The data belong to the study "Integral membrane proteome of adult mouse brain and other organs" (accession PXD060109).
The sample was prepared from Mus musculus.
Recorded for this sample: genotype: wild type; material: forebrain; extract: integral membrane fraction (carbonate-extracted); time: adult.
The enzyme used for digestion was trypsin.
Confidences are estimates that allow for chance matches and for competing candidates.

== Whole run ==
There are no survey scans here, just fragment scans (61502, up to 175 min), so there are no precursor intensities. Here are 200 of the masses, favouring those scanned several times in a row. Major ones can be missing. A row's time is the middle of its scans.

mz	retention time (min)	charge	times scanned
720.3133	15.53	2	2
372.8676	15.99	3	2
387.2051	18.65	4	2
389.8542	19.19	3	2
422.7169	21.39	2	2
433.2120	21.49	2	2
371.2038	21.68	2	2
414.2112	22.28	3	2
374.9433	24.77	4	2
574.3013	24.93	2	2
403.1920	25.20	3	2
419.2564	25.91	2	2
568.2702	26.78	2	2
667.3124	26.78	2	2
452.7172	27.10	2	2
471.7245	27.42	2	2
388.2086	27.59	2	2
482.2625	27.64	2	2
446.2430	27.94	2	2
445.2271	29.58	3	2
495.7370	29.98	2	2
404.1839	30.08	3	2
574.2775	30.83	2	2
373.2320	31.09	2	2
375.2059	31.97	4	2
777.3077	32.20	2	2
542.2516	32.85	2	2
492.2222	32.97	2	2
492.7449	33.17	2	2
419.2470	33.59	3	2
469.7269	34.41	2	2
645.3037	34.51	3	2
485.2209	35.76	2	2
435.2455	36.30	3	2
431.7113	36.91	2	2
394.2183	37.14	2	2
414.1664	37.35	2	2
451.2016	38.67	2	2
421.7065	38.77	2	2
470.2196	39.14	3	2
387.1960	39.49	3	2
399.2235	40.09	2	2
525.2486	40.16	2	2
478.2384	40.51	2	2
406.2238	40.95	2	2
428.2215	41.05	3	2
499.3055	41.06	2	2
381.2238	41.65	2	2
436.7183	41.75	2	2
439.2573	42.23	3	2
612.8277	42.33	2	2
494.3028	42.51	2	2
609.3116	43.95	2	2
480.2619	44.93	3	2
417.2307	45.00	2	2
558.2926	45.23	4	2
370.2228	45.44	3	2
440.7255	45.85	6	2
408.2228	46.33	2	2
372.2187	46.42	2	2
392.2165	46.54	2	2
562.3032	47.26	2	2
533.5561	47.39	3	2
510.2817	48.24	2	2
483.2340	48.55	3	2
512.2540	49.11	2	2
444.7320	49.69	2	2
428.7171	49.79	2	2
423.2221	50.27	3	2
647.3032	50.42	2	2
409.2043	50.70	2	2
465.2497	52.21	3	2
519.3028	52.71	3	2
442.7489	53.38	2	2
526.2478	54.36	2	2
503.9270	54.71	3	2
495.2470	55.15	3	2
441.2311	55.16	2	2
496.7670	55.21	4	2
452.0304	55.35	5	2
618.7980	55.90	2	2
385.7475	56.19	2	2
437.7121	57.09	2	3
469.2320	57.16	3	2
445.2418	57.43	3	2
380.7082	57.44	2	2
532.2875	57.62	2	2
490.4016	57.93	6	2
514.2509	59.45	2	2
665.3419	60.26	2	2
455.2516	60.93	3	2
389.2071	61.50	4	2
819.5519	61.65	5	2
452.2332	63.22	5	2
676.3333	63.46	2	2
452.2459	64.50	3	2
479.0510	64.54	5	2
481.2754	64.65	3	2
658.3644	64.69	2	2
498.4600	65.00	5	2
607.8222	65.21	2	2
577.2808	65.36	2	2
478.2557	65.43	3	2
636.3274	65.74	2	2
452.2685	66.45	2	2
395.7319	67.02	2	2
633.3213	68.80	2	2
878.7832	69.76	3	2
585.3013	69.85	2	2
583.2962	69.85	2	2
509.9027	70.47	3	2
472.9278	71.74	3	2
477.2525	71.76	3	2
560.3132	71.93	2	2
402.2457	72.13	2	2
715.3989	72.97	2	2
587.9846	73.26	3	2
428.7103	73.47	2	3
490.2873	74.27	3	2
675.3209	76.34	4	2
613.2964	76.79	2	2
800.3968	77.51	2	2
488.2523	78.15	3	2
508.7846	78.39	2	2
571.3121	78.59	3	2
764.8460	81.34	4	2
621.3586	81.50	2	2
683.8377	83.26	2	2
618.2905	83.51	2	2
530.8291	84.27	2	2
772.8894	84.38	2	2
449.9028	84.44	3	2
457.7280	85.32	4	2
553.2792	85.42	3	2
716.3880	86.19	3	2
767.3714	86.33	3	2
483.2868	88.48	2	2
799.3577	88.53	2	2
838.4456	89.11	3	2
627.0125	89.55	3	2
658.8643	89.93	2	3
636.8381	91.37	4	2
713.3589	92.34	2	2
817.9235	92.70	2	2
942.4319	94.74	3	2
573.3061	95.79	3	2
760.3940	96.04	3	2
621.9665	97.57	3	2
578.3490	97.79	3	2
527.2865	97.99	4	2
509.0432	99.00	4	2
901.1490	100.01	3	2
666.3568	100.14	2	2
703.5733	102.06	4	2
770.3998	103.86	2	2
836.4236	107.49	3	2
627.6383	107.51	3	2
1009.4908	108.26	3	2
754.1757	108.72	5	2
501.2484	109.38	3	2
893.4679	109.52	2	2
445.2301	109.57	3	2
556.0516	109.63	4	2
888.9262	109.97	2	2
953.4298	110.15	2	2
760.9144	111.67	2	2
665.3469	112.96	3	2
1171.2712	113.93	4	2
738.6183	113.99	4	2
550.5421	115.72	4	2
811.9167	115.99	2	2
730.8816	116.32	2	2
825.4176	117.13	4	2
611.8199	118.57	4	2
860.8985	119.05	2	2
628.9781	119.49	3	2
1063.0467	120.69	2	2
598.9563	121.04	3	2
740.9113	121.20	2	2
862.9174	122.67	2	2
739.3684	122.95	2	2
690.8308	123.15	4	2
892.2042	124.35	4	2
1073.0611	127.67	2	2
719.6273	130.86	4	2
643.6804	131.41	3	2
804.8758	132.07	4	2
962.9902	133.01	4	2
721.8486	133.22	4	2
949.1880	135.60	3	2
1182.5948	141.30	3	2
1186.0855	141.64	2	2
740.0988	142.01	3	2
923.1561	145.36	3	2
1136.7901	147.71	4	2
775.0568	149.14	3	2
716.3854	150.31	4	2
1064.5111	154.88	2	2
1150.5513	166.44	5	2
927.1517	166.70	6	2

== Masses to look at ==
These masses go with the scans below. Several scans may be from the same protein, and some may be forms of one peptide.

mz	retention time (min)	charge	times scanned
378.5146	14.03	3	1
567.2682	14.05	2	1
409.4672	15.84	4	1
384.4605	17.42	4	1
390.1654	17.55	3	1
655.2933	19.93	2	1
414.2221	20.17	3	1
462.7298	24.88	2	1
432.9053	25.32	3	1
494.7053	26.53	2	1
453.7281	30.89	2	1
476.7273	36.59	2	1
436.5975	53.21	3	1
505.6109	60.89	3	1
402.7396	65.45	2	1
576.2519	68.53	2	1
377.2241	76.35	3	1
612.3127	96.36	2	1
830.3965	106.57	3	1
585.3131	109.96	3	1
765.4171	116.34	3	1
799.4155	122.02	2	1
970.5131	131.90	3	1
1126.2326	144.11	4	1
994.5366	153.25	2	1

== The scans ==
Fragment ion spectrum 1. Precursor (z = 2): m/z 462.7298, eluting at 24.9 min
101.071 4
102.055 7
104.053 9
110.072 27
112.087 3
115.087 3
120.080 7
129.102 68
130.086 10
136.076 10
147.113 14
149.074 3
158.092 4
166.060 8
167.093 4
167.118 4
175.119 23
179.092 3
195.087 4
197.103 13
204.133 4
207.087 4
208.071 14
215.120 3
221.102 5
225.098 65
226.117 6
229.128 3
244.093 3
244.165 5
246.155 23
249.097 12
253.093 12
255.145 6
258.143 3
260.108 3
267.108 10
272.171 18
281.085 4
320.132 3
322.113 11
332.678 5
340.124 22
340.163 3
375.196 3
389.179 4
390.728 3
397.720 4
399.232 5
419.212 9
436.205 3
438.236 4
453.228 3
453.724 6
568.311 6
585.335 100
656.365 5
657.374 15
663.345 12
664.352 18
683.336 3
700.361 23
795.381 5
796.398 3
Top candidate: SHDPIEAR (confidence 0.99)
Protein: Ankyrin-2 (Ank2, Q8C8R3)
Peak annotations:
175.119  y1
246.155  y2
375.196  y3
585.335  y5
700.361  y6
419.212  y7(2+)
225.098  b2
340.124  b3
158.092  y1-NH3
229.128  y2-NH3
568.311  y5-NH3
683.336  y6-NH3
207.087  b2-H2O
322.113  b3-H2O
197.103  a2
453.724  precursor-H2O(2+)
253.093  int(HD)
102.055  Imm-E
110.072  Imm-H
112.087  Imm-R-NH3

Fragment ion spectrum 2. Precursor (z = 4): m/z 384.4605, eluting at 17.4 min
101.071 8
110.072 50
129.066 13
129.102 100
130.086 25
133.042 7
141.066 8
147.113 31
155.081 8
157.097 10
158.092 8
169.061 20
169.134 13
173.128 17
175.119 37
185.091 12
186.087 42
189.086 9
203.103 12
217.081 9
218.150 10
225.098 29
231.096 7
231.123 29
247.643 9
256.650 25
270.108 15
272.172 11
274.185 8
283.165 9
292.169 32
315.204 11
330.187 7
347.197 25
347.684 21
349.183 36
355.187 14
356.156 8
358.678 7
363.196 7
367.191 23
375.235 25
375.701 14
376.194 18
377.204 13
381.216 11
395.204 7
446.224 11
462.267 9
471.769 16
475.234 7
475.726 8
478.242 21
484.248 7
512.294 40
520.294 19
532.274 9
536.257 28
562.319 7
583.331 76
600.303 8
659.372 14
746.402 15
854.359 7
Top candidate: TEKHPPVSPGKTEK (confidence 0.99)
Protein: Ankyrin-2 (Ank2, Q8C8R3)
Peak annotations:
147.113  y1
377.204  y3
562.319  y5
659.372  y6
330.187  y6(2+)
746.402  y7
471.769  y9(2+)
520.294  y10(2+)
347.197  y10(3+)
231.096  b2
129.102  y1-H2O
130.086  y1-NH3
478.242  b4-H2O
203.103  a2
395.204  int(EKH)
110.072  Imm-H

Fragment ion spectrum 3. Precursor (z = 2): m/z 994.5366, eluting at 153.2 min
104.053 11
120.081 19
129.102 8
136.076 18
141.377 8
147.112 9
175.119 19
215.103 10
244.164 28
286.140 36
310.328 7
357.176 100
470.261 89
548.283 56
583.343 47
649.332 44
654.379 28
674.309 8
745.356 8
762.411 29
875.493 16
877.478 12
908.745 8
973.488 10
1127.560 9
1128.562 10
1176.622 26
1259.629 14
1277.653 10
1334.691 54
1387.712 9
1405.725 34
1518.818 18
Top candidate: [+27.9949]-SVAALLAGTTEAILTPFER (confidence 0.85)
Protein: Mitochondrial nicotinamide adenine dinucleotide transporter SLC25A51 (Slc25a51, Q5HZI9)
Peak annotations:
175.119  y1
548.283  y4
649.332  y5
762.411  y6
875.493  y7
1176.622  y10
1277.653  y11
1334.691  y12
1405.725  y13
1518.818  y14
215.103  b2
286.140  b3
357.176  b4
470.261  b5
583.343  b6
654.379  b7
1387.712  y13-H2O
120.081  Imm-F

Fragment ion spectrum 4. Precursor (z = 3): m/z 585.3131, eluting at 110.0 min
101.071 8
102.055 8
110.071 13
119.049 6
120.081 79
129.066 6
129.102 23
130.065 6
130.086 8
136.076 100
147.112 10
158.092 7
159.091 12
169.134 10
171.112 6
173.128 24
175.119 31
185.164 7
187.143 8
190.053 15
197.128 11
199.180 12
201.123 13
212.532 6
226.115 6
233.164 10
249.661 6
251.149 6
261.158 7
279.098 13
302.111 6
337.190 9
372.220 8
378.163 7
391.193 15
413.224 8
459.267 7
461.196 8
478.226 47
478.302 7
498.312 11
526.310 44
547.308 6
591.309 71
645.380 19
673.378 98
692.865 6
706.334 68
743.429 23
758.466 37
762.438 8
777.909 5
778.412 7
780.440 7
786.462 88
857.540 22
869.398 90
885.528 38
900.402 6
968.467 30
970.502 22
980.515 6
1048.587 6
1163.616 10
Top candidate: RAQGIFLVYDISSER (confidence 0.99)
Protein: Ras-related protein Rab-15 (Rab15, Q8K386)
Peak annotations:
175.119  y1
391.193  y3
478.226  y4
591.309  y5
706.334  y6
869.398  y7
968.467  y8
413.224  b4
526.310  b5
673.378  b6
337.190  b6(2+)
786.462  b7
885.528  b8
1048.587  b9
1163.616  b10
158.092  y1-NH3
461.196  y4-NH3
498.312  a5
645.380  a6
758.466  a7
857.540  a8
171.112  int(GI)
173.128  int(IS-CO)
201.123  int(IS)
233.164  int(IF-CO)
261.158  int(IF)
279.098  int(YD)
378.163  int(VYD)
101.071  Imm-Q
102.055  Imm-E
120.081  Imm-F
136.076  Imm-Y

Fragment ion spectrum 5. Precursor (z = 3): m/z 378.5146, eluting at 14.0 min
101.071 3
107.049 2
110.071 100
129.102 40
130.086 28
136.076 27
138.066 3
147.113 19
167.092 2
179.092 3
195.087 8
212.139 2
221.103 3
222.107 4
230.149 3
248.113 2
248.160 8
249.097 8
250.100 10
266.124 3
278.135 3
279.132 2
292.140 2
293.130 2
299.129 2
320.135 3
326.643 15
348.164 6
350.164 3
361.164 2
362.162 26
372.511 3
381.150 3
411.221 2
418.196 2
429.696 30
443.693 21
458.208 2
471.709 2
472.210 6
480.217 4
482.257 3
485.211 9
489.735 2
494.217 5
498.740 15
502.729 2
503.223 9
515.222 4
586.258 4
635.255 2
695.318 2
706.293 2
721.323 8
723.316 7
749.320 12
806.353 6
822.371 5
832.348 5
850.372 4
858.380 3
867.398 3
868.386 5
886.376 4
Top candidate: HGADRDAYTK (confidence 0.99)
Protein: Ankyrin-2 (Ank2, Q8C8R3)
Peak annotations:
147.113  y1
248.160  y2
411.221  y3
482.257  y4
498.740  y9(2+)
195.087  b2
266.124  b3
381.150  b4
326.643  b6(2+)
723.316  b7
362.162  b7(2+)
886.376  b8
443.693  b8(2+)
494.217  b9(2+)
129.102  y1-H2O
130.086  y1-NH3
230.149  y2-H2O
489.735  y9-H2O(2+)
248.113  b3-H2O
635.255  b6-NH3
706.293  b7-NH3
485.211  b9-H2O(2+)
167.092  a2
695.318  a7
858.380  a8
372.511  precursor-H2O(3+)
110.071  Imm-H
136.076  Imm-Y

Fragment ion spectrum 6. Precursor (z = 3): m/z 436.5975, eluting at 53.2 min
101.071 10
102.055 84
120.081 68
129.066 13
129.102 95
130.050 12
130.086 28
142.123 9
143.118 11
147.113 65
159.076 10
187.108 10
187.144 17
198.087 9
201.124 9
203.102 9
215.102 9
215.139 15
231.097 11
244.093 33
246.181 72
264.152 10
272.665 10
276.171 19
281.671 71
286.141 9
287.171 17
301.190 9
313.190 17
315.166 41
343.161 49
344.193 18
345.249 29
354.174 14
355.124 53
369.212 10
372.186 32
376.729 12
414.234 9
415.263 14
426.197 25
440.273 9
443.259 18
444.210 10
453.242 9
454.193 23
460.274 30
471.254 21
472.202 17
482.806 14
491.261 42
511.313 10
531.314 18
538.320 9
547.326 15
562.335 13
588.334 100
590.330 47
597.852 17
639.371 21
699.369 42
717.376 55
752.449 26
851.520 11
Top candidate: LTELVLQAHRK (confidence 0.99)
Protein: Ras-related protein Rab-15 (Rab15, Q8K386)
Peak annotations:
147.113  y1
440.273  y3
511.313  y4
639.371  y5
752.449  y6
376.729  y6(2+)
851.520  y7
482.806  y8(2+)
547.326  y9(2+)
597.852  y10(2+)
215.139  b2
129.102  y1-H2O
130.086  y1-NH3
538.320  b5-H2O
187.144  a2
101.071  Imm-Q
102.055  Imm-E
Likely interfering peptide: FKASGVEGADVVK, charge 3, m/z 436.24; its peaks: y2 246.181, b2 276.171, y3 345.249, y4 460.274, b5 491.261, y5 531.314, y6 588.334, b6 590.330, y7 717.376

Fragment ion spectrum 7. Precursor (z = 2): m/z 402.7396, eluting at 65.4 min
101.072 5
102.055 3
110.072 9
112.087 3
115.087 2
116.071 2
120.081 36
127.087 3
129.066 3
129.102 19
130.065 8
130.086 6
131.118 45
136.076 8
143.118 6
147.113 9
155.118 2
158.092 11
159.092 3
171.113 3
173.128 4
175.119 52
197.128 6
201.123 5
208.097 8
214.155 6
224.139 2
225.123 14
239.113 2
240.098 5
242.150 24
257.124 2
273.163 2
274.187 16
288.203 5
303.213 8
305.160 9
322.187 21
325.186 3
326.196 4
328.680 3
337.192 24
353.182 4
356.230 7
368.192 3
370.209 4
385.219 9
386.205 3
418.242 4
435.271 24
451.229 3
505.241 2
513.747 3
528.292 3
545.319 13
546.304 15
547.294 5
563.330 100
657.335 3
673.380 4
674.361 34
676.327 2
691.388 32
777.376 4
Top candidate: LQAGLFR (confidence 0.50); or LQALGFR (confidence 0.25)
Peak annotations, taking the likeliest candidate:
175.119  y1
322.187  y2
435.271  y3
563.330  y5
691.388  y6
242.150  b2
370.209  b4
158.092  y1-NH3
305.160  y2-NH3
418.242  y3-NH3
546.304  y5-NH3
674.361  y6-NH3
224.139  b2-H2O
225.123  b2-NH3
353.182  b4-NH3
214.155  a2
129.066  int(AG)
143.118  int(GL-CO)
171.113  int(GL)
257.124  int(QAG)
101.072  Imm-Q
112.087  Imm-R-NH3
120.081  Imm-F

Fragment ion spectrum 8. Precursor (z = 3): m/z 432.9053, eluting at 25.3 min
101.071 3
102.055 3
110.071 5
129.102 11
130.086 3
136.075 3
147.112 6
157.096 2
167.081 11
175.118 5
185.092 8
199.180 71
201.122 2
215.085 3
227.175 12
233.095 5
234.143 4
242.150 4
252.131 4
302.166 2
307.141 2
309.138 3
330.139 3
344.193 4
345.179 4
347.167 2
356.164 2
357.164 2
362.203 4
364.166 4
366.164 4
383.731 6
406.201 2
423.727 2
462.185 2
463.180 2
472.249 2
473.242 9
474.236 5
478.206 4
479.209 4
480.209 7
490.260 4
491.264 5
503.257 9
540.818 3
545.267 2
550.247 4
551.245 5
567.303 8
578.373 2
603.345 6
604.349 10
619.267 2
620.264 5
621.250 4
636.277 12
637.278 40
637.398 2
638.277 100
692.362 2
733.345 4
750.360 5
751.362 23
Top candidate: TDKRPPVPSSGR (confidence 0.90)
Protein: Ankyrin-2 (Ank2, Q8C8R3)
Peak annotations:
175.118  y1
406.201  y4
503.257  y5
252.131  y5(2+)
540.818  y10(2+)
345.179  b3

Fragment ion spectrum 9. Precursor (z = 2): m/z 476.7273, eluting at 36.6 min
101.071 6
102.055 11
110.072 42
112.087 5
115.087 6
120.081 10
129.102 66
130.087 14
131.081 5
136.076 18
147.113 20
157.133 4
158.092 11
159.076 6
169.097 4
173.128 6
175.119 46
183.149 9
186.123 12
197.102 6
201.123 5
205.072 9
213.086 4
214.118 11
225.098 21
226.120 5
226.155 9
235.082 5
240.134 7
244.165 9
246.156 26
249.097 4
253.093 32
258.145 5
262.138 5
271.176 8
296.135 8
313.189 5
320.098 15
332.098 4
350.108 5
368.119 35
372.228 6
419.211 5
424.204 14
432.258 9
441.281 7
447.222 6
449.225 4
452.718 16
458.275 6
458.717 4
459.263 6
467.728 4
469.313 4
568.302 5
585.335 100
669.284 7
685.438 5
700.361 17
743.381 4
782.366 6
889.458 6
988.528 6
Against scan 1, the neutral mass is about 28.00 Da heavier. The peaks in common include scan 1's y1, y2, y5, y6 and y7(2+). Moved by the same mass: scan 1's b2 to 253.093, b3 to 368.119.
Top candidate: [+27.9949]-SHDPIEAR (confidence 0.80); or S[+27.9949]HDPIEAR (confidence 0.10)
Protein: Ankyrin-2 (Ank2, Q8C8R3)
Peak annotations, taking the likeliest candidate:
175.119  y1
246.156  y2
585.335  y5
700.361  y6
419.211  y7(2+)
253.093  b2
368.119  b3
158.092  y1-NH3
568.302  y5-NH3
235.082  b2-H2O
350.108  b3-H2O
225.098  a2
213.086  int(DP)
102.055  Imm-E
110.072  Imm-H
112.087  Imm-R-NH3

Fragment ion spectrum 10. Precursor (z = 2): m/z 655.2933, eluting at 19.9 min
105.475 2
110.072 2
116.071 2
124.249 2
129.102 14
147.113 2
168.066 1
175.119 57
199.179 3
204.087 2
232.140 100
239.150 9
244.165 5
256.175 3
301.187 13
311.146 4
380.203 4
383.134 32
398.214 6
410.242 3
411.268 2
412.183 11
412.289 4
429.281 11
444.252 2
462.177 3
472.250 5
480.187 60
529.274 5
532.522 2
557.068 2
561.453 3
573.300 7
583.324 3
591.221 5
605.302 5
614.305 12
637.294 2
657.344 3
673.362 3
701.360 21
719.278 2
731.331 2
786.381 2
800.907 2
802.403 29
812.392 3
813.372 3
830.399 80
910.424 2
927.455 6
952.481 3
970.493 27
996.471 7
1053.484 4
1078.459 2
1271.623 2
Top candidate: VRDTTQEPC[+47.9847]GR (confidence 0.90)
Protein: Ankyrin-2 (Ank2, Q8C8R3)
Peak annotations:
175.119  y1
232.140  y2
383.134  y3
480.187  y4
256.175  b2
472.250  b4
573.300  b5
701.360  b6
830.399  b7
927.455  b8
462.177  y4-H2O
591.221  y5-H2O
719.278  y6-H2O
239.150  b2-NH3
812.392  b7-H2O
813.372  b7-NH3
910.424  b8-NH3
673.362  a6
802.403  a7

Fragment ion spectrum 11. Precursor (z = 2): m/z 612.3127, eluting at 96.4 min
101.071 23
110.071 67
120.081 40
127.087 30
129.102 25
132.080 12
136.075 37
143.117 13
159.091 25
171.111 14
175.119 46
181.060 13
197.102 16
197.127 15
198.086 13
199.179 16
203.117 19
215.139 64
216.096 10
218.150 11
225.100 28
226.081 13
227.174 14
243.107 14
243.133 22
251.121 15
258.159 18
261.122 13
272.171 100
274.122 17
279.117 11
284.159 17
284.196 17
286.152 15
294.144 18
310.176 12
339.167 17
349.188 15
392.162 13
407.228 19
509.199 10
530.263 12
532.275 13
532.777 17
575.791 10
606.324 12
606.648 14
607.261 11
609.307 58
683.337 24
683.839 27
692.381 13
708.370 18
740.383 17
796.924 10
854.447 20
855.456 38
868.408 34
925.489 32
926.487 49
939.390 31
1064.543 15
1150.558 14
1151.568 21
Top candidate: EIIC[+57.0215]VPYMAK (confidence 0.50); or ELIC[+57.0215]VPYMAK (confidence 0.50)
Protein: Ankyrin-2 (Ank2, Q8C8R3) (or a close relative)
Peak annotations, taking the likeliest candidate:
218.150  y2
349.188  y3
609.307  y5
708.370  y6
868.408  y7
243.133  b2
129.102  y1-H2O
215.139  a2
136.075  Imm-Y

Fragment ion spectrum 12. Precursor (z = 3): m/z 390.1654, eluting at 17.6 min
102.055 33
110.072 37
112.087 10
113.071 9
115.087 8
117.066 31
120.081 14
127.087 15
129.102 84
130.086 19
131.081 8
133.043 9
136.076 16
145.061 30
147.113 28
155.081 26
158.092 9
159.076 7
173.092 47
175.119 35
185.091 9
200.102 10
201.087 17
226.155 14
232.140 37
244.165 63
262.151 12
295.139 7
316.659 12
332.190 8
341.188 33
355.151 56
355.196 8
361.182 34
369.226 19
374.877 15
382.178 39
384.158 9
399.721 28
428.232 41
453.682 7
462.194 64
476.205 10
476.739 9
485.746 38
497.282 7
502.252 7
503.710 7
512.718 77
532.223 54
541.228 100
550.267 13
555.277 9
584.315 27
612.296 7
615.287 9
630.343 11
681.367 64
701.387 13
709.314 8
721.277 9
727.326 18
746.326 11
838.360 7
Top candidate: SGTC[+57.0215]MRDEGR (confidence 0.99)
Protein: Ankyrin-2 (Ank2, Q8C8R3)
Peak annotations:
175.119  y1
232.140  y2
361.182  y3
476.205  y4
316.659  y5(2+)
382.178  y6(2+)
462.194  y7(2+)
512.718  y8(2+)
541.228  y9(2+)
145.061  b2
158.092  y1-NH3
615.287  y5-NH3
746.326  y6-NH3
453.682  y7-NH3(2+)
503.710  y8-H2O(2+)
532.223  y9-H2O(2+)
117.066  a2
384.158  precursor-H2O(3+)
102.055  Imm-E
112.087  Imm-R-NH3
133.043  Imm-C(cam)

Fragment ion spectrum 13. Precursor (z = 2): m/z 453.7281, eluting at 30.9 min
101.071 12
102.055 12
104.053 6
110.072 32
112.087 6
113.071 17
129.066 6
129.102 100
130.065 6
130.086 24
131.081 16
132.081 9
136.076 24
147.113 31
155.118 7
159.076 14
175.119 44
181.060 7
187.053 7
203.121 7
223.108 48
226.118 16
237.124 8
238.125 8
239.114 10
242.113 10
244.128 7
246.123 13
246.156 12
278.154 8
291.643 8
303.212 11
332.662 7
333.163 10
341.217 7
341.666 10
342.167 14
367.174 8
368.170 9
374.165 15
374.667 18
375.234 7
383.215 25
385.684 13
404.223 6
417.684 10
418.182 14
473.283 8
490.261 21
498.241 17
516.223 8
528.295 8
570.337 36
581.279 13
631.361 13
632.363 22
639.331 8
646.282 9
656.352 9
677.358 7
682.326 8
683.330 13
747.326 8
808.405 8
Top candidate: SYQHIMK (confidence 0.99)
Protein: Ras-related protein Rab-15 (Rab15, Q8K386)
Peak annotations:
147.113  y1
278.154  y2
528.295  y4
656.352  y5
516.223  b4
129.102  y1-H2O
130.086  y1-NH3
639.331  y5-NH3
223.108  a2
101.071  Imm-Q
104.053  Imm-M
110.072  Imm-H
136.076  Imm-Y

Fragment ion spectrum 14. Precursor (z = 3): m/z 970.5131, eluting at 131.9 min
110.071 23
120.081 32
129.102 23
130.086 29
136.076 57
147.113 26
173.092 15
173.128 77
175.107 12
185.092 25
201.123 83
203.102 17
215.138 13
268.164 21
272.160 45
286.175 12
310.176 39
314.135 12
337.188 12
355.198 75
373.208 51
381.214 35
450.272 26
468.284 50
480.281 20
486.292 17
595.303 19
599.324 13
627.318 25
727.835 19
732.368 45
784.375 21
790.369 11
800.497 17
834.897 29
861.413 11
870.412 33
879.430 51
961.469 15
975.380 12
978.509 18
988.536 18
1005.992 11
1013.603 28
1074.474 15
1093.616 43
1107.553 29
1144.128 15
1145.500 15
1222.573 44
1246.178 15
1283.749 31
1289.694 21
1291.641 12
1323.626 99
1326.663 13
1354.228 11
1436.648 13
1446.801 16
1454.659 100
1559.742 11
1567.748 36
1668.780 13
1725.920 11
Top candidate: TTESGFTPLHIAAHYGNVNVATLLLNR (confidence 0.99)
Protein: Ankyrin-2 (Ank2, Q8C8R3)
Peak annotations:
800.497  y7
1013.603  y9
1283.749  y12
1446.801  y13
1725.920  y16
988.536  y18(2+)
1093.616  y20(2+)
1144.128  y21(2+)
1246.178  y23(2+)
1289.694  y24(2+)
1354.228  y25(2+)
203.102  b2
1326.663  b13
732.368  b14(2+)
1005.992  b19(2+)
185.092  b2-H2O
314.135  b3-H2O
175.107  a2
268.164  int(ATL-H2O)
272.160  int(VAT)
286.175  int(ATL)
110.071  Imm-H
120.081  Imm-F
136.076  Imm-Y

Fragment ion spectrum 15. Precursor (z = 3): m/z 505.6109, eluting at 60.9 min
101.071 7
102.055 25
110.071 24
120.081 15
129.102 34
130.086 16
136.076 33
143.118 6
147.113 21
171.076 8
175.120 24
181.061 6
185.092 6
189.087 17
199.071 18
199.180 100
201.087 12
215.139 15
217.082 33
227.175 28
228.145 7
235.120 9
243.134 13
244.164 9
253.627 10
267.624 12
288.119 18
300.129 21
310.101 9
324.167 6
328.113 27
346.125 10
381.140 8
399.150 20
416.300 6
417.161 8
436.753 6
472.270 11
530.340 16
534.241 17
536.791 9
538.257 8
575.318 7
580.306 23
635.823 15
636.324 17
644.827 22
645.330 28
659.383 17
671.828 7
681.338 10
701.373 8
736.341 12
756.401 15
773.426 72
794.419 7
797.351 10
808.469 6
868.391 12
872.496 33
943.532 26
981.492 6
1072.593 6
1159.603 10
Top candidate: LLESEAVNENLRK (confidence 0.99)
Protein: Kinesin-like protein KIF21A (Kif21a, Q9QXL2)
Peak annotations:
147.113  y1
416.300  y3
530.340  y4
659.383  y5
773.426  y6
872.496  y7
436.753  y7(2+)
943.532  y8
472.270  y8(2+)
536.791  y9(2+)
1159.603  y10
580.306  y10(2+)
644.827  y11(2+)
701.373  y12(2+)
227.175  b2
129.102  y1-H2O
130.086  y1-NH3
756.401  y6-NH3
635.823  y11-H2O(2+)
199.180  a2
189.087  int(ES-CO)
199.071  int(ES-H2O)
201.087  int(EA)
215.139  int(LE-CO)
217.082  int(ES)
243.134  int(LE)
288.119  int(SEA)
328.113  int(ESE-H2O)
346.125  int(ESE)
417.161  int(ESEA)
102.055  Imm-E
636.324  y11-H2O(2+) isotope
645.330  y11(2+) isotope

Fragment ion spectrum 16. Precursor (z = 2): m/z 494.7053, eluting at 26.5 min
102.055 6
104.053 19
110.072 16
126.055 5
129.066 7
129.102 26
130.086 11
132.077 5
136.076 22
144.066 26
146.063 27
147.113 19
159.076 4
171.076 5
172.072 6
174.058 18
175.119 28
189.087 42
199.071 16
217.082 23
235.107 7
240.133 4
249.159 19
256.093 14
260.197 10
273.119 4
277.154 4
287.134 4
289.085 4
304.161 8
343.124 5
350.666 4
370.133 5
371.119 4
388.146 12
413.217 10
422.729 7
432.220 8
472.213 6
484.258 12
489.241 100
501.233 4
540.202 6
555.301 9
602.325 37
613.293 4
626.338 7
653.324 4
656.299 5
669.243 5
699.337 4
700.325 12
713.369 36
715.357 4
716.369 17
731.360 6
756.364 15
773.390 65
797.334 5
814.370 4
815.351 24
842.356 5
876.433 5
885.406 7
Top candidate: [+42.0106]-MDSEAHEK (confidence 0.99)
Protein: Mitochondrial nicotinamide adenine dinucleotide transporter SLC25A51 (Slc25a51, Q5HZI9)
Peak annotations:
147.113  y1
413.217  y3
613.293  y5
700.325  y6
350.666  y6(2+)
815.351  y7
174.058  b1
289.085  b2
129.102  y1-H2O
130.086  y1-NH3
797.334  y7-H2O
146.063  a1
102.055  Imm-E
104.053  Imm-M
110.072  Imm-H
Likely interfering peptide: DTGNIGQER, charge 2, m/z 495.24; its peaks: y1 175.119, b2 217.082, y2 304.161, b4 388.146, y3 432.220, y4 489.241, b5 501.233, y5 602.325, y6 716.369, y7 773.390

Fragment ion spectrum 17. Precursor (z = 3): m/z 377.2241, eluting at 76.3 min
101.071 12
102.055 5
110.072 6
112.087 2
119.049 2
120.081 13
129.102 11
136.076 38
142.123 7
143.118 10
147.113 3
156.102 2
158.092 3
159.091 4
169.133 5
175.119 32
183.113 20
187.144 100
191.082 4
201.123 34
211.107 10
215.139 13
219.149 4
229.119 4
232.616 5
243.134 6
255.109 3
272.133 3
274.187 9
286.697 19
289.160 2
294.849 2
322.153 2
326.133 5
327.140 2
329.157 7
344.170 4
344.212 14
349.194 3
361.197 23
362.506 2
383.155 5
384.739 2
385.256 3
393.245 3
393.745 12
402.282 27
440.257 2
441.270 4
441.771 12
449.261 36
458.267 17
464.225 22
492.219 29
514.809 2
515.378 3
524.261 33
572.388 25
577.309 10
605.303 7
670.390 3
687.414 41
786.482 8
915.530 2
Top candidate: TIEVDGIKVR (confidence 0.99)
Protein: a variant or close relative of Ras-related protein Rab-15 (Rab15, Q8K386)
Peak annotations:
175.119  y1
274.187  y2
402.282  y3
572.388  y5
286.697  y5(2+)
687.414  y6
344.212  y6(2+)
786.482  y7
393.745  y7(2+)
915.530  y8
458.267  y8(2+)
514.809  y9(2+)
215.139  b2
158.092  y1-NH3
385.256  y3-NH3
670.390  y6-NH3
384.739  y7-H2O(2+)
449.261  y8-H2O(2+)
187.144  a2
201.123  int(EV-CO)
211.107  int(EV-H2O)
229.119  int(EV)
243.134  int(IE)
102.055  Imm-E
112.087  Imm-R-NH3
Likely interfering peptide: DRGYIYWR, charge 3, m/z 376.86; its peaks: b2 272.133, b3 329.157, y2 361.197, b4 492.219, y3 524.261, b5 605.303

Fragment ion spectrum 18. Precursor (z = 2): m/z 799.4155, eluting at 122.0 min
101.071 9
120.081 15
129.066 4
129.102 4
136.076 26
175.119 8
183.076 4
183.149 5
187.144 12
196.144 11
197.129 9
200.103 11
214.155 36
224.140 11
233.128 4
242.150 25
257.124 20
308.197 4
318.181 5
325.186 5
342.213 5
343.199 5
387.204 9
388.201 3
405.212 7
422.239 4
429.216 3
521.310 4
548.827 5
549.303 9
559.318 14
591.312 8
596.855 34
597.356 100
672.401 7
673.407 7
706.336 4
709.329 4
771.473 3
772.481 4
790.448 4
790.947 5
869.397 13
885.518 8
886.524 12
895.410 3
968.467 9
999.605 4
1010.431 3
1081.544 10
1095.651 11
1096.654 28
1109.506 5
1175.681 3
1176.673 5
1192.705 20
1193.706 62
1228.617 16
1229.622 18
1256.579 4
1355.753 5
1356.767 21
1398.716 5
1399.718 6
Relative to scan 4, the neutral mass is about 156.10 Da lighter. Recurring here: scan 4's y1, y5, y6, y7 and y8. Moved by the same mass: scan 4's b4 to 257.124 (b3 here).
Top candidate: AQGIFLVYDISSER (confidence 0.99)
Protein: Ras-related protein Rab-15 (Rab15, Q8K386)
Peak annotations:
175.119  y1
591.312  y5
706.336  y6
869.397  y7
968.467  y8
1081.544  y9
1228.617  y10
1398.716  y12
200.103  b2
257.124  b3
183.076  b2-NH3
318.181  int(GIF)
101.071  Imm-Q
120.081  Imm-F
136.076  Imm-Y
1229.622  y10 isotope
1399.718  y12 isotope
Likely interfering peptide: QIYPPINVLPSLSR, charge 2, m/z 798.96; its peaks: b2 242.150, b3 405.212, y5 559.318, y6 672.401, y7 771.473, y8 885.518, y10 1095.651, y11 1192.705

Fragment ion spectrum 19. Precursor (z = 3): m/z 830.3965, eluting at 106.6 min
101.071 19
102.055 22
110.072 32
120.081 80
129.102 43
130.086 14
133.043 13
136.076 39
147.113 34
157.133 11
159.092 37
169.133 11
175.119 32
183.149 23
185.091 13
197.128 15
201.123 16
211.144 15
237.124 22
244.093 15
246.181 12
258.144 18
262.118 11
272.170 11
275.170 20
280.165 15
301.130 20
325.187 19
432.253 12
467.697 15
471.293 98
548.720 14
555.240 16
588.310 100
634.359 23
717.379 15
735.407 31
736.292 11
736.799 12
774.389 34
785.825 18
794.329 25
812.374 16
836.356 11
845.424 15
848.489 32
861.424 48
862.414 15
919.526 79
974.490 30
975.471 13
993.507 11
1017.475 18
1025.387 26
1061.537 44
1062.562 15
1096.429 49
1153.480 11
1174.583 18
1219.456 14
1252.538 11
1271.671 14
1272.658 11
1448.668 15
Top candidate: HYLC[+57.0215]GYC[+57.0215]AAFNNVAITYPVQK (confidence 0.99)
Protein: Mitochondrial nicotinamide adenine dinucleotide transporter SLC25A51 (Slc25a51, Q5HZI9)
Peak annotations:
147.113  y1
275.170  y2
471.293  y4
634.359  y5
735.407  y6
848.489  y7
919.526  y8
301.130  b2
794.329  b6
1025.387  b8
1096.429  b9
548.720  b9(2+)
736.292  b12(2+)
785.825  b13(2+)
129.102  y1-H2O
130.086  y1-NH3
258.144  y2-NH3
717.379  y6-H2O
169.133  int(PV-CO)
197.128  int(PV)
262.118  int(FN)
325.187  int(PVQ)
101.071  Imm-Q
110.072  Imm-H
120.081  Imm-F
133.043  Imm-C(cam)
136.076  Imm-Y
736.799  b12(2+) isotope
Likely interfering peptide: ATETAEEEDDQPLSLSWPTNTR, charge 3, m/z 830.72; its peaks: y1 175.119, y5 588.310, y6 774.389, y7 861.424, y9 1061.537, b11 1219.456, y11 1271.671

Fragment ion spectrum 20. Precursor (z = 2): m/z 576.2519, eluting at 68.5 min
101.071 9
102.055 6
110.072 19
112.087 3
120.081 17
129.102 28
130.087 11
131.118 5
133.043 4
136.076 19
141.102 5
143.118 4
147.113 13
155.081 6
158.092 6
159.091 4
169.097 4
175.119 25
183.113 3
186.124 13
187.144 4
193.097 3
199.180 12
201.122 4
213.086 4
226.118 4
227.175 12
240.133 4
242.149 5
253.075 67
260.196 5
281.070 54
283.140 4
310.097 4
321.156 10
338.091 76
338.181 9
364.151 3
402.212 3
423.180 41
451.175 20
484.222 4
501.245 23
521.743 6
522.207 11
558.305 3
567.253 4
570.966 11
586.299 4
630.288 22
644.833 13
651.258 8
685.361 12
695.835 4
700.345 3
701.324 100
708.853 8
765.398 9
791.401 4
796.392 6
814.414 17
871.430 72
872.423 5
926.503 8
Top candidate: C[+39.9949]HGIAEYYR (confidence 0.75)
Protein: Mitochondrial nicotinamide adenine dinucleotide transporter SLC25A51 (Slc25a51, Q5HZI9), if the peptide is right
Peak annotations:
175.119  y1
338.181  y2
501.245  y3
630.288  y4
701.324  y5
814.414  y6
871.430  y7
281.070  b2
338.091  b3
451.175  b4
522.207  b5
651.258  b6
158.092  y1-NH3
321.156  y2-NH3
484.222  y3-NH3
796.392  y6-H2O
253.075  a2
310.097  a3
423.180  a4
242.149  int(GIA)
364.151  int(AEY)
102.055  Imm-E
110.072  Imm-H
112.087  Imm-R-NH3
136.076  Imm-Y

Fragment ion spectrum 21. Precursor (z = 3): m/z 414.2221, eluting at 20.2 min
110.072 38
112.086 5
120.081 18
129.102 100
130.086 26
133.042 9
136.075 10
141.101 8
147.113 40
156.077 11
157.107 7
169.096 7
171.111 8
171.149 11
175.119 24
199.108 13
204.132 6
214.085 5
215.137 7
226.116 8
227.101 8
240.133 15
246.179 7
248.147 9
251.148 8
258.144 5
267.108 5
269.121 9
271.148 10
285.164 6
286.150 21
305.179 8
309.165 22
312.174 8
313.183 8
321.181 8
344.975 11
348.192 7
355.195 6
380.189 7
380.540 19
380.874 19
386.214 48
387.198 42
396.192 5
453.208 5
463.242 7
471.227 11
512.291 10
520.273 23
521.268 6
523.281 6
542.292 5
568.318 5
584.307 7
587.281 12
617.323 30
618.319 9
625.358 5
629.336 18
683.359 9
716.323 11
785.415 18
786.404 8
Top candidate: TPEKPAPGSATGK (confidence 0.99)
Protein: Ankyrin-2 (Ank2, Q8C8R3)
Peak annotations:
147.113  y1
204.132  y2
305.179  y3
463.242  y5
520.273  y6
617.323  y7
309.165  y7(2+)
785.415  y9
380.540  y12(3+)
199.108  b2
129.102  y1-H2O
130.086  y1-NH3
171.111  a2
226.116  int(APG)
355.195  int(PEK)
380.874  y12(3+) isotope

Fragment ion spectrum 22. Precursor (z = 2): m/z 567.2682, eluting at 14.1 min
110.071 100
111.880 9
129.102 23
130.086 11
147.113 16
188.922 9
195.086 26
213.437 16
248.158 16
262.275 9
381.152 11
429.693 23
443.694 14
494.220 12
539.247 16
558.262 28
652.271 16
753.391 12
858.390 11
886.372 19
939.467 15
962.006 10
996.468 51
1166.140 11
The same neutral mass as scan 5, at another charge and at about the same time. Shared peaks include scan 5's b2, b4, b8, b8(2+), b9(2+), y1 and y2.
Top candidate: HGADRDAYTK (confidence 0.99)
Protein: Ankyrin-2 (Ank2, Q8C8R3)
Peak annotations:
147.113  y1
248.158  y2
753.391  y6
939.467  y8
996.468  y9
195.086  b2
381.152  b4
652.271  b6
886.372  b8
443.694  b8(2+)
494.220  b9(2+)
129.102  y1-H2O
130.086  y1-NH3
858.390  a8
558.262  precursor-H2O(2+)
110.071  Imm-H

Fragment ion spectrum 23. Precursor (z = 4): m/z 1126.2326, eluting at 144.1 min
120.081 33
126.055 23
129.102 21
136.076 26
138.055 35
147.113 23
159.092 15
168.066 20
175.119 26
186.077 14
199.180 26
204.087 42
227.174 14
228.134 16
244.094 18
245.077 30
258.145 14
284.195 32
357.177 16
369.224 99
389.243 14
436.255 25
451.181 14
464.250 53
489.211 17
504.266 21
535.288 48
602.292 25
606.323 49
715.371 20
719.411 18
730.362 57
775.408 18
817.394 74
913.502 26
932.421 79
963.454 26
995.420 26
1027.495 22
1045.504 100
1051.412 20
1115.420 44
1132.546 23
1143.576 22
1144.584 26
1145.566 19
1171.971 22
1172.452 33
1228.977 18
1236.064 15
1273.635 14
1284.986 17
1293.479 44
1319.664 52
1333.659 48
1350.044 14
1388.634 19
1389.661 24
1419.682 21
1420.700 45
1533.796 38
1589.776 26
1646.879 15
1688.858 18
Top candidate: SENGDSWKEHFC[+57.0215]DYTEDELNEILNGMDEVLDSPEDLEK (confidence 0.90)
Protein: Ankyrin-2 (Ank2, Q8C8R3)
Peak annotations:
147.113  y1
389.243  y3
504.266  y4
730.362  y6
817.394  y7
932.421  y8
1045.504  y9
1144.584  y10
1388.634  y12
1115.420  b18(2+)
1171.971  b19(2+)
1228.977  b20(2+)
1350.044  b22(2+)
129.102  y1-H2O
258.145  y2-H2O
1027.495  y9-H2O
1284.986  b21-NH3(2+)
357.177  int(ELN)
120.081  Imm-F
136.076  Imm-Y
159.092  Imm-W

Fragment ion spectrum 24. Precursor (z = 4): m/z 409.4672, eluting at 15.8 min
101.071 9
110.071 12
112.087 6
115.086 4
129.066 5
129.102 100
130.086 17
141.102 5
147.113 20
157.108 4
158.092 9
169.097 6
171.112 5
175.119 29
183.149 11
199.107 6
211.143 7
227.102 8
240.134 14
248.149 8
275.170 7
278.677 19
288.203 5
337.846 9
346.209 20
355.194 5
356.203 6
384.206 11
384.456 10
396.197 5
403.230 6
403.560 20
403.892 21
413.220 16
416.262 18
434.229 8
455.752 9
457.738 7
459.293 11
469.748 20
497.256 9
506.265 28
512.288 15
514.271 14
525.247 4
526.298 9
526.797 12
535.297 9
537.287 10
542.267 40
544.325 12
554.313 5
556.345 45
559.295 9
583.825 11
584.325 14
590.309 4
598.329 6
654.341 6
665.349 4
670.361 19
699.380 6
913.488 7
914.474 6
Against scan 21, the neutral mass is about 394.20 Da heavier. The peaks in common include that scan's b2 and y1. Shifted by that mass, divided by the ion's charge: scan 21's y2 to 598.329 (y5 here), y3 to 699.380 (y6 here), y6 to 914.474 (y9 here), y7(2+) to 506.265 (y10(2+) here).
Top candidate: TPEKPAPGSATGKHEK (confidence 0.99)
Protein: Ankyrin-2 (Ank2, Q8C8R3)
Peak annotations:
147.113  y1
413.220  y3
598.329  y5
699.380  y6
914.474  y9
457.738  y9(2+)
506.265  y10(2+)
337.846  y10(3+)
590.309  y12(2+)
384.206  y15(4+)
199.107  b2
129.102  y1-H2O
130.086  y1-NH3
497.256  y10-H2O(2+)
171.112  a2
110.071  Imm-H
384.456  y15(4+) isotope
Likely interfering peptide: RAQGEKPLAGAK, charge 3, m/z 409.24; its peaks: y3 275.170, y4 346.209, b3 356.203, y5 459.293, b5 542.267, y6 556.345, b6 670.361

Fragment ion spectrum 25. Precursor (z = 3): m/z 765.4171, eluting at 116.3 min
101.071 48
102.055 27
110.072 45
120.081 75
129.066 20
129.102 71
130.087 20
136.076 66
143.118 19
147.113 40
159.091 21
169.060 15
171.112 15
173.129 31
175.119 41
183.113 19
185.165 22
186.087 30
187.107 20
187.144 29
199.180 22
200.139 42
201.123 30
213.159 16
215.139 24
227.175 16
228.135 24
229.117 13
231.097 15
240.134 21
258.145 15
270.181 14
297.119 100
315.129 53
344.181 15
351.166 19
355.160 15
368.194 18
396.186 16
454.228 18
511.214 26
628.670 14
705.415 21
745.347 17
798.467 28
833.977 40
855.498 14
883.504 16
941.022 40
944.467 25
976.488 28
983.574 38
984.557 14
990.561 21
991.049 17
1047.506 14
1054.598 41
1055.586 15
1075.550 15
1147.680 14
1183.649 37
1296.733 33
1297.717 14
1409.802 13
Top candidate: EGQVDVASVLLEAGAAHSLATKK (confidence 0.99)
Protein: Ankyrin-2 (Ank2, Q8C8R3)
Peak annotations:
147.113  y1
855.498  y8
983.574  y10
1054.598  y11
1183.649  y12
1296.733  y13
1409.802  y14
705.415  y14(2+)
798.467  y16(2+)
833.977  y17(2+)
883.504  y18(2+)
941.022  y19(2+)
990.561  y20(2+)
315.129  b3
129.102  y1-H2O
130.087  y1-NH3
169.060  b2-H2O
297.119  b3-H2O
396.186  b4-H2O
511.214  b5-H2O
102.055  a1
240.134  int(VAS-H2O)
258.145  int(VAS)
101.071  Imm-Q
110.072  Imm-H

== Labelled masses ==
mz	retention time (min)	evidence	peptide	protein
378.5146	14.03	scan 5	HGADRDAYTK	Ank2
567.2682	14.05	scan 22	HGADRDAYTK	Ank2
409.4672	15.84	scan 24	TPEKPAPGSATGKHEK	Ank2
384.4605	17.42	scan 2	TEKHPPVSPGKTEK	Ank2
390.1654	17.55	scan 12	SGTC[+57.0215]MRDEGR	Ank2
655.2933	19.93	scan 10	VRDTTQEPC[+47.9847]GR	Ank2
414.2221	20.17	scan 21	TPEKPAPGSATGK	Ank2
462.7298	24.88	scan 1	SHDPIEAR	Ank2
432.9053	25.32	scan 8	TDKRPPVPSSGR	Ank2
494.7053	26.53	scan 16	[+42.0106]-MDSEAHEK	Slc25a51
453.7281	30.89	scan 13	SYQHIMK	Rab15
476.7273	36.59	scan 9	[+27.9949]-SHDPIEAR (site uncertain)	Ank2
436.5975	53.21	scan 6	LTELVLQAHRK	Rab15
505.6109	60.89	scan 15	LLESEAVNENLRK	Kif21a
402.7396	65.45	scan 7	LQAGLFR (uncertain)	-
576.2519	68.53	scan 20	C[+39.9949]HGIAEYYR (uncertain)	Slc25a51, if the peptide is right
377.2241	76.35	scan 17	TIEVDGIKVR	a variant or close relative of Rab15
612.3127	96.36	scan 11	EIIC[+57.0215]VPYMAK (I or L uncertain)	Ank2 (or a close relative)
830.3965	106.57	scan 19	HYLC[+57.0215]GYC[+57.0215]AAFNNVAITYPVQK	Slc25a51
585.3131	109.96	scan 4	RAQGIFLVYDISSER	Rab15
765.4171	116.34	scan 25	EGQVDVASVLLEAGAAHSLATKK	Ank2
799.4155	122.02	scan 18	AQGIFLVYDISSER	Rab15
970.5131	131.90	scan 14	TTESGFTPLHIAAHYGNVNVATLLLNR	Ank2
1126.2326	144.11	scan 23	SENGDSWKEHFC[+57.0215]DYTEDELNEILNGMDEVLDSPEDLEK	Ank2
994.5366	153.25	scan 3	[+27.9949]-SVAALLAGTTEAILTPFER	Slc25a51

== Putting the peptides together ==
- Scans 1, 2, 5, 8, 9, 10, 11, 12, 14, 21, 22, 23, 24 and 25: 12 peptides of Ankyrin-2 (Ank2, Q8C8R3). These scans cover residues 229-255, 540-562, 717-726, 1066-1103, 1287-1296, 1303-1310, 1384-1394, 1535-1544, 1870-1895 and 1905-1920 of its 3898 residues. 1 of the peptides could also come from a close relative.
- Scans 3, 16 and 19: 3 peptides of Mitochondrial nicotinamide adenine dinucleotide transporter SLC25A51 (Slc25a51, Q5HZI9). These scans cover residues 2-9, 33-53 and 123-141 of its 298 residues. Scan 20 may belong here too.
- Scans 4, 6, 13, 17 and 18: 5 peptides of Ras-related protein Rab-15 (Rab15, Q8K386) or of its close relatives.